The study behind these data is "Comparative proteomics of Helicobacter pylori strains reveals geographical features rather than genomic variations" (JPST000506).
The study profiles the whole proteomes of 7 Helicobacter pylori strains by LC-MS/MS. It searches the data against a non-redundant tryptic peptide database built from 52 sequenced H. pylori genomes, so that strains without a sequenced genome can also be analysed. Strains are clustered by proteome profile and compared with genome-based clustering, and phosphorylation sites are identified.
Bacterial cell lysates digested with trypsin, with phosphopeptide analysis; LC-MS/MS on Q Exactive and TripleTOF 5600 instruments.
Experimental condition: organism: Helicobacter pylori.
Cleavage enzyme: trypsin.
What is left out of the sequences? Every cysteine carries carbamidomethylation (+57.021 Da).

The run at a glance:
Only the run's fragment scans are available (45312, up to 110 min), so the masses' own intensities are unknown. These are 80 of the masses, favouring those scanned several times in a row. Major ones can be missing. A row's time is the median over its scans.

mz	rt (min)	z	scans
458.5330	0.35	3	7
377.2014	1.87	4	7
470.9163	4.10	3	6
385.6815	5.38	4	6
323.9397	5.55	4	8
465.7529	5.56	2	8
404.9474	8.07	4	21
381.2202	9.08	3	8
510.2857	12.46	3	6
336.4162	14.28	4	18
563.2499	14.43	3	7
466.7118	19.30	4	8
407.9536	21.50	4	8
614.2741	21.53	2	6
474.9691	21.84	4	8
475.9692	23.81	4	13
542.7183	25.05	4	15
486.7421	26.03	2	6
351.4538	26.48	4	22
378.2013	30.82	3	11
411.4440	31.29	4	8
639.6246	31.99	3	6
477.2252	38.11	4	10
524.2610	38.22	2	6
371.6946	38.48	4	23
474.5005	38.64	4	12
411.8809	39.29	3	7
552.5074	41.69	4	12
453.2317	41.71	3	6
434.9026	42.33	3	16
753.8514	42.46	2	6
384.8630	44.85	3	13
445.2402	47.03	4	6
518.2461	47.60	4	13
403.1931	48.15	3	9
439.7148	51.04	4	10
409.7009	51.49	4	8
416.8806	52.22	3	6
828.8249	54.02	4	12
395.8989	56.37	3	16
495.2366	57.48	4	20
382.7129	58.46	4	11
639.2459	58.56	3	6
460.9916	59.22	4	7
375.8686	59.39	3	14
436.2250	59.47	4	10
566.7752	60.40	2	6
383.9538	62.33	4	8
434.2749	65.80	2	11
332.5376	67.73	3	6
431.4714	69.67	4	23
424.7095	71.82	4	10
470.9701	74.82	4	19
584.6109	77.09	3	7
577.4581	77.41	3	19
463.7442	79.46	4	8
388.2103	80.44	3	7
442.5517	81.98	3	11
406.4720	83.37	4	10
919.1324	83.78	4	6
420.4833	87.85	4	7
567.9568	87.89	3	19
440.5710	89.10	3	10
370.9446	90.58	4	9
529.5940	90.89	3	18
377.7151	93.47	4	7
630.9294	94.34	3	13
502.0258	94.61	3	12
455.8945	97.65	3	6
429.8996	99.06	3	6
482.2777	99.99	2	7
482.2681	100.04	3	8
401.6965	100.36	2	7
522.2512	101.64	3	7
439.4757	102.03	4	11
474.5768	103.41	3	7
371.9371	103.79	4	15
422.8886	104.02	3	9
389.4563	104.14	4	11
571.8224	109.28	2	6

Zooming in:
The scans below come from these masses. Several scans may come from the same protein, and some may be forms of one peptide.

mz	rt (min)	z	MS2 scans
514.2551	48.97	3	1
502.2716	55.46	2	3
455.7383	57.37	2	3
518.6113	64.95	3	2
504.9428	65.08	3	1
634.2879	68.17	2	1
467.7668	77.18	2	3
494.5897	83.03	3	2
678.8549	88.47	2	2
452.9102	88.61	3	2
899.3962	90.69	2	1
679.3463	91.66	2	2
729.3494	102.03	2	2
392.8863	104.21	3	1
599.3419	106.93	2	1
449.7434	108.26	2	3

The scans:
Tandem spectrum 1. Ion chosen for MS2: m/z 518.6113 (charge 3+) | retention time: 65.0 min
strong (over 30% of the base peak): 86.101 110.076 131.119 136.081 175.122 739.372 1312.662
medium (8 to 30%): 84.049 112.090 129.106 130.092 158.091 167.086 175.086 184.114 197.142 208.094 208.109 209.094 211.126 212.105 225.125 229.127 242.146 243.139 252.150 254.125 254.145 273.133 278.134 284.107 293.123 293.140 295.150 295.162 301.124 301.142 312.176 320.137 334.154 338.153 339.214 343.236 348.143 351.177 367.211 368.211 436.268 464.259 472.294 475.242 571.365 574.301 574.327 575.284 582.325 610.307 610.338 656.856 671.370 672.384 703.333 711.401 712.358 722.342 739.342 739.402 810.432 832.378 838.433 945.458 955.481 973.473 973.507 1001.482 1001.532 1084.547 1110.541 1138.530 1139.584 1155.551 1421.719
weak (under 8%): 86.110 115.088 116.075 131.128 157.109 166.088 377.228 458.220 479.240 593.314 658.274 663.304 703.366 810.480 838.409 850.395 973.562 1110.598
Peak annotations: 175.122 (y1 +R) | 312.176 (y2 +H) | 475.242 (y3 +Y) | 574.301 (y4 +V) | 703.366 (y5 +E) | 832.378 (y6 +E) | 945.458 (y7 +I) | 1312.662 (y10 +PNR) | 242.146 (b2 +IQ) | 158.091 (y1-NH3) | 295.150 (y2-NH3) | 458.220 (y3-NH3) | 1084.547 (y8-NH3) | 712.358 (y11-NH3^2) | 225.125 (b2-NH3)
Proposed peptide: IQPNRIEEVYHR
Confidence in the match: almost certain
Other contenders: nothing close
Protein: Ribonuclease Y (rny, O25455)

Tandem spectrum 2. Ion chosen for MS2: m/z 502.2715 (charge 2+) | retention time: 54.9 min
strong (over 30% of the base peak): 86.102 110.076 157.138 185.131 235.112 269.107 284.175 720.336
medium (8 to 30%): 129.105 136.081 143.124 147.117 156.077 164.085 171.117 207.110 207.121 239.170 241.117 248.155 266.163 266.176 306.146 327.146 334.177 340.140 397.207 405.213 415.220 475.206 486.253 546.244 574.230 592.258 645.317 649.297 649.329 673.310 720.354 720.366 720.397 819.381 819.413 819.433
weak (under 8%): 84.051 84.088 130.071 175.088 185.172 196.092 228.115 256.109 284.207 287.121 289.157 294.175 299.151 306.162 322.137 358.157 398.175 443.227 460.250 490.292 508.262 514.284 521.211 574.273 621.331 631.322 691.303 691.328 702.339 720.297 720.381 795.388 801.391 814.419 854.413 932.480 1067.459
Peak annotations: 284.175 (y2 +HK) | 415.220 (y3 +M) | 486.253 (y4 +A) | 649.329 (y5 +Y) | 720.354 (y6 +A) | 819.413 (y7 +V) | 185.131 (b2 +AL) | 720.381 (b7) | 129.105 (y1-H2O) | 266.163 (y2-H2O) | 397.207 (y3-H2O) | 235.112 (y4-NH3^2) | 306.146 (internal AYA) | 334.177 (internal VAY)
Proposed peptide: ALVAYAMHK
Confidence in the match: almost certain
Other contenders: nothing close
Protein: Large ribosomal subunit protein uL3 (rplC, P56031)

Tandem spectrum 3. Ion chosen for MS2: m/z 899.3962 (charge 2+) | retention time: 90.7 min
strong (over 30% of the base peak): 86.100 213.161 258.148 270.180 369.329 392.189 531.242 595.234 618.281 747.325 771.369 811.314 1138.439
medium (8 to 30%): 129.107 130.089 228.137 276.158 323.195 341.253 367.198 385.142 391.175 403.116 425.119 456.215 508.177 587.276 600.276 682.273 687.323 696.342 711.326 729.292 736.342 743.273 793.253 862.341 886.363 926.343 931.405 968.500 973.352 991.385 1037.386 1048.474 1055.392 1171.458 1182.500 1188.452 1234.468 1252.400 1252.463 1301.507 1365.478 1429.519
Peak annotations: 276.158 (y2 +EK) | 391.175 (y3 +D) | 595.234 (y5 +GM[Oxidation]) | 682.273 (y6 +S) | 811.314 (y7 +E) | 926.343 (y8 +D) | 1055.392 (y9 +E) | 1429.519 (y12 +LNM[Oxidation]) | 213.161 (b2 +LV) | 270.180 (b3 +G) | 258.148 (y2-H2O) | 531.242 (y5-CH4SO) | 862.341 (y8-CH4SO) | 991.385 (y9-CH4SO) | 1037.386 (y9-H2O) | 1252.463 (y11-CH4SO)
Proposed peptide: LVGVLNM[Oxidation]EDESGM[Oxidation]DEK
Confidence in the match: almost certain
Other contenders: nothing close
Protein: Inorganic pyrophosphatase (ppa, P56153)

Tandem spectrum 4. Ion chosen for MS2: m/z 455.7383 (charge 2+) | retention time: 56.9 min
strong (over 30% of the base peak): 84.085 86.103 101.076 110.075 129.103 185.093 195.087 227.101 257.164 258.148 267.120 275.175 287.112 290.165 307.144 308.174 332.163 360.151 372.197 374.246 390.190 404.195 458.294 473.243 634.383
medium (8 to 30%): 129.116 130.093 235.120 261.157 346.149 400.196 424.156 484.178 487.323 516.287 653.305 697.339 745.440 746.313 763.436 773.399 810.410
Peak annotations: 275.175 (y2 +QK) | 374.246 (y3 +V) | 487.323 (y4 +L) | 634.383 (y5 +F) | 763.436 (y6 +E) | 424.156 (b3 +M[Oxidation]EF) | 129.103 (y1-H2O) | 257.164 (y2-H2O) | 258.148 (y2-NH3) | 473.243 (b4-CH4SO)
Proposed peptide: M[Oxidation]EFLVQK
Confidence in the match: almost certain
Other contenders: nothing close
Protein: Large ribosomal subunit protein uL3 (rplC, P56031)

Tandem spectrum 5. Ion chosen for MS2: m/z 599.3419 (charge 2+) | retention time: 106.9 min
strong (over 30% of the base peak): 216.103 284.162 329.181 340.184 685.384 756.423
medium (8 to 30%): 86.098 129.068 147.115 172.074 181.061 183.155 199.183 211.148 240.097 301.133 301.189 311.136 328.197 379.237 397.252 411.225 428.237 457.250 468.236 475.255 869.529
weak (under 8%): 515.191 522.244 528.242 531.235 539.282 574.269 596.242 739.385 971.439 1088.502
Peak annotations: 147.115 (y1 +K) | 475.255 (y4 +EQA) | 685.384 (y6 +PI) | 756.423 (y7 +A) | 329.181 (b3 +TNI) | 328.197 (y3-H2O) | 457.250 (y4-H2O) | 739.385 (y7-NH3) | 301.189 (a3) | 340.184 (internal PIE) | 411.225 (internal APIE) | 539.282 (internal PIEQA) | 86.098 (immonium L/I)
Proposed peptide: TNIIAPIEQAK
Confidence in the match: almost certain
Other contenders: nothing close
Protein: M23 family metallopeptidase (HGK51_02005, A0ABD7CCB7)

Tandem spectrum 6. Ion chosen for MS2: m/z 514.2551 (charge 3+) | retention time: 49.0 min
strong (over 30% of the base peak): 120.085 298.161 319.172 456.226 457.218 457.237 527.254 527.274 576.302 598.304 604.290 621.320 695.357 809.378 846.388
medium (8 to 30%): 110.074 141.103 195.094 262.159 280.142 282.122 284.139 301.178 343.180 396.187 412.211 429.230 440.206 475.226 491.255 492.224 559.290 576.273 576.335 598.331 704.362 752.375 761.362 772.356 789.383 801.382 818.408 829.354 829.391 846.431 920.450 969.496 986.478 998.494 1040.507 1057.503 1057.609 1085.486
Peak annotations: 319.172 (y3 +GSR) | 456.226 (y4 +H) | 527.274 (y5 +A) | 598.304 (y6 +A) | 695.357 (y7 +P) | 752.375 (y8 +G) | 457.237 (b3 +RWN) | 604.290 (b4 +F) | 789.383 (b6 +QG) | 846.388 (b7 +G) | 920.450 (y10-NH3) | 440.206 (b3-NH3) | 772.356 (b6-NH3) | 429.230 (a3) | 576.302 (a4) | 818.408 (a7) | 280.142 (internal AAH) | 110.074 (immonium H)
Proposed peptide: RWNFQGGPAAHGSR
Confidence in the match: almost certain
Other contenders: nothing close
Protein: Large ribosomal subunit protein uL3 (rplC, P56031)

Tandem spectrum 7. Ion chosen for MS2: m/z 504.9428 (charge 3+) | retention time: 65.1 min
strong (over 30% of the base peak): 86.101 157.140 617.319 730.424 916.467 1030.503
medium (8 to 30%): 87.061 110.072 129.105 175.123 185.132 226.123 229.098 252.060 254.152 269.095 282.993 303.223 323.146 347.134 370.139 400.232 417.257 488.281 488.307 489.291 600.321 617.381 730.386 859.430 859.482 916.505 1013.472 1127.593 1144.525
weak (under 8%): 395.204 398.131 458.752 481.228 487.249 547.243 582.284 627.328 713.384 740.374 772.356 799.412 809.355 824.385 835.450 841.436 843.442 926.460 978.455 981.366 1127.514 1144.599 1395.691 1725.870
Peak annotations: 417.257 (y3 +NKR) | 730.424 (y6 +IEA) | 916.467 (y8 +GE) | 458.752 (y8^2) | 185.132 (b2 +AL) | 400.232 (y3-NH3) | 600.321 (y5-NH3) | 713.384 (y6-NH3)
Proposed peptide: ALALNNGEIEANKR
Confidence in the match: highly likely
Other contenders: nothing close
Protein: Adenosine deaminase (HP_0267, O25046)

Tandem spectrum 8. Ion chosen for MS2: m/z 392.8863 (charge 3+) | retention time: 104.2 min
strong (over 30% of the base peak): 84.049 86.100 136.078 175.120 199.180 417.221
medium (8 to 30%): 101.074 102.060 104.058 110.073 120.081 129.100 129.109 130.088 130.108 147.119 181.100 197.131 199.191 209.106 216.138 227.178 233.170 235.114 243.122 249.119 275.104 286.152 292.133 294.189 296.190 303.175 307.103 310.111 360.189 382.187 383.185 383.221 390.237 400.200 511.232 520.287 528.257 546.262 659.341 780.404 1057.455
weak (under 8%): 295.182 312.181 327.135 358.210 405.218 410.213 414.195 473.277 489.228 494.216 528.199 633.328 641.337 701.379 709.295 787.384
Peak annotations: 175.120 (y1 +R) | 303.175 (y2 +Q) | 417.221 (y3 +N) | 546.262 (y4 +E) | 659.341 (y5 +L) | 227.178 (b2 +LI) | 390.237 (b3 +Y) | 286.152 (y2-NH3) | 400.200 (y3-NH3) | 528.257 (y4-H2O) | 641.337 (y5-H2O) | 199.180 (a2) | 136.078 (immonium Y)
Proposed peptide: LIYQLENQR
Confidence in the match: almost certain
Other contenders: nothing close
Protein: Anthranilate synthase component 1 (trpE, O25869)

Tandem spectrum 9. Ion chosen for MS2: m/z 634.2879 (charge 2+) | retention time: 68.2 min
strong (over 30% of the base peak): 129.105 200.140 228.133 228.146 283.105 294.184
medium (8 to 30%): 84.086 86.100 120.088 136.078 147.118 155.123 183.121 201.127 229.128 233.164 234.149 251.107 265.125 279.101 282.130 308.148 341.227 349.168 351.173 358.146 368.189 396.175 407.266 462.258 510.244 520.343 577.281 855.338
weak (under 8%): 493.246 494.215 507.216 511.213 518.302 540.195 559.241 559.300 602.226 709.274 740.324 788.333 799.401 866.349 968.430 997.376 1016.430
Peak annotations: 234.149 (y2 +SK) | 349.168 (y3 +D) | 462.258 (y4 +L) | 577.281 (y5 +D) | 283.105 (b3-NH3) | 511.213 (b5-NH3) | 788.333 (b7-H2O) | 1016.430 (b9-H2O) | 136.078 (immonium Y)
Proposed peptide: QGNIDYDLDSK
Confidence in the match: highly likely
Other contenders: nothing close
Protein: Anthranilate synthase component 1 (trpE, O25869)

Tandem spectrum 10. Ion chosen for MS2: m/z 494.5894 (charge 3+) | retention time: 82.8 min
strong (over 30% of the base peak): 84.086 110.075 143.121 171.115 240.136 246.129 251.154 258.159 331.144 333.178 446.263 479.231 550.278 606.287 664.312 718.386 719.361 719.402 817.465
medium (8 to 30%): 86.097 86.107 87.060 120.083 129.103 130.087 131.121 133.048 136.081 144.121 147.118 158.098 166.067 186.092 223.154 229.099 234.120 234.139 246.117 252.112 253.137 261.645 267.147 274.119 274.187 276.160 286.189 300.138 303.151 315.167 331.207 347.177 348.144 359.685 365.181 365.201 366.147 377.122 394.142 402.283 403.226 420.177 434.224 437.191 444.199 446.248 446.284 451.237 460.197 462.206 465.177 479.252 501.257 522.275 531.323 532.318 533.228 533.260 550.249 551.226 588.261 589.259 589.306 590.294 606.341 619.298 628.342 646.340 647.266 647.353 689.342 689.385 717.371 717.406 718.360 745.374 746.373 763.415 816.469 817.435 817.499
Peak annotations: 276.160 (y2 +EK) | 333.178 (y3 +G) | 446.263 (y4 +L) | 606.287 (y5 +C) | 719.361 (y6 +L) | 251.154 (b2 +LH) | 479.231 (b4 +NN) | 550.278 (b5 +A) | 664.312 (b6 +N) | 129.103 (y1-H2O) | 130.087 (y1-NH3) | 315.167 (y3-H2O) | 589.259 (y5-NH3) | 347.177 (b3-H2O) | 462.206 (b4-NH3) | 745.374 (b7-H2O) | 223.154 (a2) | 331.144 (internal CLG) | 437.191 (internal HNNA) | 86.097 (immonium L/I)
Proposed peptide: LHNNANVLCLGEK
Confidence in the match: almost certain
Other contenders: nothing close
Protein: Ribose 5-phosphate isomerase B (B0X69_02670, A0A4Y4X191)

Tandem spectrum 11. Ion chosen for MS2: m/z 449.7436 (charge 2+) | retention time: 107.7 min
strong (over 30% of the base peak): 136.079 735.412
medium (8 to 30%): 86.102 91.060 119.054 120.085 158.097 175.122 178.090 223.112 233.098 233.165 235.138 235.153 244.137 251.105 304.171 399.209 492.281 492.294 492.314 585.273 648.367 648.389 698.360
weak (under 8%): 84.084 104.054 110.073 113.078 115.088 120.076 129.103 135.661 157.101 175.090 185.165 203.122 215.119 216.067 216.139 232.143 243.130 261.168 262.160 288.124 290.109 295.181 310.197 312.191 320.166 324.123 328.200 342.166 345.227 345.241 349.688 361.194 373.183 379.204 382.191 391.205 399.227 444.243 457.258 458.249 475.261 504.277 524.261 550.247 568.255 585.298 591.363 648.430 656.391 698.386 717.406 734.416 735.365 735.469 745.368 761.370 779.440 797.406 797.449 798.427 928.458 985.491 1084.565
Peak annotations: 175.122 (y1 +R) | 232.143 (y2 +G) | 345.227 (y3 +L) | 492.294 (y4 +F) | 591.363 (y5 +V) | 648.389 (y6 +G) | 735.412 (y7 +S) | 251.105 (b2 +YS) | 215.119 (y2-NH3) | 328.200 (y3-NH3) | 475.261 (y4-NH3) | 717.406 (y7-H2O) | 233.098 (b2-H2O) | 290.109 (b3-H2O) | 223.112 (a2) | 120.085 (immonium F) | 136.079 (immonium Y)
Proposed peptide: YSGVFLGR
Confidence in the match: almost certain
Other contenders: nothing close
Protein: LPP20 lipoprotein (lpp20, P0A0V0)

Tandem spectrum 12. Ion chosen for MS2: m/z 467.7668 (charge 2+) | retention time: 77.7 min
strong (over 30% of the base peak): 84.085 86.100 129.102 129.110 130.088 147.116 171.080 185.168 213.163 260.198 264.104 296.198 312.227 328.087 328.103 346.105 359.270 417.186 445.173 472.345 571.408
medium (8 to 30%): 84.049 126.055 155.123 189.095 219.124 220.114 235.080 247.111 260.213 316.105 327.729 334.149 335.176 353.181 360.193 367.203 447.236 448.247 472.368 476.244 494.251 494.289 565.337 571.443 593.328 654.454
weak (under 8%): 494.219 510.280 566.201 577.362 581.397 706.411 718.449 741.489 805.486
Peak annotations: 260.198 (y2 +LK) | 359.270 (y3 +V) | 472.345 (y4 +L) | 571.408 (y5 +V) | 718.449 (y6 +M[Oxidation]) | 805.486 (y7 +S) | 129.102 (y1-H2O) | 130.088 (y1-NH3) | 654.454 (y6-CH4SO) | 741.489 (y7-CH4SO) | 346.105 (b3-H2O) | 445.173 (b4-H2O) | 312.227 (internal VLV) | 360.193 (internal M[Oxidation]VL)
Proposed peptide: ESM[Oxidation]VLVLK
Confidence in the match: almost certain
Other contenders: nothing close
Protein: Large ribosomal subunit protein uL3 (rplC, P56031)

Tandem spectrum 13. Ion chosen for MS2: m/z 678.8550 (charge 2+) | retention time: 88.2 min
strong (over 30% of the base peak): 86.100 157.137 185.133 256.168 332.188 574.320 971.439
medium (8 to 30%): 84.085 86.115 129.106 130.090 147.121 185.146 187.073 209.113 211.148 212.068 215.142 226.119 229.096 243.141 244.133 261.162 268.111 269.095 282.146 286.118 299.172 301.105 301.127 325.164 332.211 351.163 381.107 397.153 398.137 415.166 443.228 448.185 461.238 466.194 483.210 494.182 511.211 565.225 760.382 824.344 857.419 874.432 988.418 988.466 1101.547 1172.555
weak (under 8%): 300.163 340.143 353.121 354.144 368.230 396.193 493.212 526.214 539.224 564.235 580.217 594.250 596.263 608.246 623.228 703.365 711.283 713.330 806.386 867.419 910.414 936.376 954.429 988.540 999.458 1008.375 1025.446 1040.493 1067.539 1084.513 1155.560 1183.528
Peak annotations: 332.188 (y3 +ANK) | 461.238 (y4 +E) | 574.320 (y5 +I) | 703.365 (y6 +E) | 760.382 (y7 +G) | 874.432 (y8 +N) | 988.466 (y9 +N) | 1101.547 (y10 +L) | 256.168 (b3 +ALA) | 244.133 (y2-NH3) | 443.228 (y4-H2O) | 971.439 (y9-NH3) | 1084.513 (y10-NH3) | 1155.560 (y11-NH3) | 157.137 (a2) | 299.172 (internal ALN)
Proposed peptide: ALALNNGEIEANK
Confidence in the match: almost certain
Other contenders: nothing close
Protein: Adenosine deaminase (HP_0267, O25046)

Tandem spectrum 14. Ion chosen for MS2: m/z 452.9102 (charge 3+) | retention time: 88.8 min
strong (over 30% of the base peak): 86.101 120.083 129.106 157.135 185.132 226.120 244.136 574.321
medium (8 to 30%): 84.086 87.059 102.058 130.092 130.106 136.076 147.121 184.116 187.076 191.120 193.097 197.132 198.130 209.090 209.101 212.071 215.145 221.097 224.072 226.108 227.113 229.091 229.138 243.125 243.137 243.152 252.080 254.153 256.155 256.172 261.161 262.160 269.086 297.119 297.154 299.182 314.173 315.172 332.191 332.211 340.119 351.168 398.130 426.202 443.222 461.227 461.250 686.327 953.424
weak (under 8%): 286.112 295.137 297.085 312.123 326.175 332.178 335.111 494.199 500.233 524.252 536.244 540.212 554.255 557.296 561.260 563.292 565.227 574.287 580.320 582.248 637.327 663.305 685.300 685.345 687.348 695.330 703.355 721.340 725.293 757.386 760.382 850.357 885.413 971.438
Same neutral mass as scan 13, at another charge. Recurring here: that scan's y3, y4, y5, y6 and y7.
Peak annotations: 332.191 (y3 +ANK) | 461.227 (y4 +E) | 574.321 (y5 +I) | 703.355 (y6 +E) | 760.382 (y7 +G) | 185.132 (b2 +AL) | 315.172 (y3-NH3) | 443.222 (y4-H2O) | 557.296 (y5-NH3) | 685.345 (y6-H2O) | 686.327 (y6-NH3) | 971.438 (y9-NH3) | 580.320 (b6-NH3) | 637.327 (b7-NH3) | 157.135 (a2)
Proposed peptide: ALALNNGEIEANK
Confidence in the match: almost certain
Other contenders: nothing close
Protein: Adenosine deaminase (HP_0267, O25046)

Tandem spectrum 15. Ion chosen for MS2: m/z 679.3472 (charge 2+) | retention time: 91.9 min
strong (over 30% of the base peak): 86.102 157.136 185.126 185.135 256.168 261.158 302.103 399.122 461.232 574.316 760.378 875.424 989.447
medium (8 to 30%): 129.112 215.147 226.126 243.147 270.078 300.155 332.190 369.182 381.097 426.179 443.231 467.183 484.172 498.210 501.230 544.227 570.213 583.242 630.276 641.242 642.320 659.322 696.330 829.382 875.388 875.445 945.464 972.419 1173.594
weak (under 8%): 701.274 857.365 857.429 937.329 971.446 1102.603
Relative to scan 14, this peptide measures about 0.97 Da heavier. Shared peaks include scan 14's b2, y3, y4, y5 and y7.
Peak annotations: 261.158 (y2 +NK) | 332.190 (y3 +A) | 461.232 (y4 +E) | 574.316 (y5 +I) | 760.378 (y7 +GE) | 875.424 (y8 +N[Deamidated]) | 989.447 (y9 +N) | 1173.594 (y11 +AL) | 185.126 (b2 +AL) | 256.168 (b3 +A) | 443.231 (y4-H2O) | 971.446 (y9-H2O) | 972.419 (y9-NH3) | 157.136 (a2) | 300.155 (internal GEI)
Proposed peptide: ALALNN[Deamidated]GEIEANK
Confidence in the match: highly likely
Other contenders: ALALN[Deamidated]NGEIEANK (less likely)
The doubt is over which residue is modified.
Protein: Adenosine deaminase (HP_0267, O25046)

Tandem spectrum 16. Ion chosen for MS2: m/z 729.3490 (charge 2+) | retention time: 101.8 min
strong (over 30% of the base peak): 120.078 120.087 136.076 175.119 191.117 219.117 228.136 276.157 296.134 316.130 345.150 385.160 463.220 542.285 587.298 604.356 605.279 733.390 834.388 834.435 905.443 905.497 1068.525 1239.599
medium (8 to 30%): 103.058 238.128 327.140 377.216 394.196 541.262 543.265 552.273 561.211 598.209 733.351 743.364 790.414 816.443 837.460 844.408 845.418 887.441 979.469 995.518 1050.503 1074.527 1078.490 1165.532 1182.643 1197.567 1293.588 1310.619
Peak annotations: 175.119 (y1 +R) | 377.216 (y3 +TT) | 733.390 (y6 +ENL) | 834.435 (y7 +T) | 1068.525 (y9 +YA) | 1239.599 (y11 +GN) | 1310.619 (y12 +A) | 219.117 (b2 +FA) | 887.441 (y8-H2O) | 1050.503 (y9-H2O) | 1293.588 (y12-NH3) | 1165.532 (b11-NH3) | 191.117 (a2) | 120.078 (immonium F) | 136.076 (immonium Y)
Proposed peptide: FAGNYATENLTTR
Confidence in the match: almost certain
Other contenders: nothing close
Protein: a variant or close relative of Ribonuclease Y (rny, O25455)

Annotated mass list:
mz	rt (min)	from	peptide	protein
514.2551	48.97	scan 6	RWNFQGGPAAHGSR	rplC
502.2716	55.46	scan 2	ALVAYAMHK	rplC
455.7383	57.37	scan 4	M[Oxidation]EFLVQK	rplC
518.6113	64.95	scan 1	IQPNRIEEVYHR	rny
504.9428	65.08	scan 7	ALALNNGEIEANKR	HP_0267
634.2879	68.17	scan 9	QGNIDYDLDSK	trpE
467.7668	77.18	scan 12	ESM[Oxidation]VLVLK	rplC
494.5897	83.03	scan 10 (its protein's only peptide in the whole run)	LHNNANVLCLGEK	Ribose 5-phosphate isomerase B (A0A4Y4X191) (rests on one peptide)
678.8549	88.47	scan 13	ALALNNGEIEANK	HP_0267
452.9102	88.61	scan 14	ALALNNGEIEANK	HP_0267
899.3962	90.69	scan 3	LVGVLNM[Oxidation]EDESGM[Oxidation]DEK	ppa
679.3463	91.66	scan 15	ALALNN[Deamidated]GEIEANK (site uncertain)	HP_0267
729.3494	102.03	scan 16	FAGNYATENLTTR	a variant or close relative of rny
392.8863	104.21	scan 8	LIYQLENQR	trpE
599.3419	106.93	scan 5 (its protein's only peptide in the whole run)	TNIIAPIEQAK	M23 family metallopeptidase (A0ABD7CCB7) (rests on one peptide)
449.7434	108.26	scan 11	YSGVFLGR	lpp20

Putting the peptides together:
- Scans 1 and 16: 2 peptides of Ribonuclease Y (rny, O25455) or of its close relatives.
- Scans 2, 4, 6 and 12: 4 peptides of Large ribosomal subunit protein uL3 (rplC, P56031). These scans cover residues 1-7, 39-47, 111-124 and 168-175 of its 191 residues.
- Scans 7, 13, 14 and 15: 2 peptides of Adenosine deaminase (HP_0267, O25046). These scans cover residues 357-370 of its 409 residues.
- Scans 8 and 9: 2 peptides of Anthranilate synthase component 1 (trpE, O25869). These scans cover residues 324-334 and 422-430 of its 500 residues.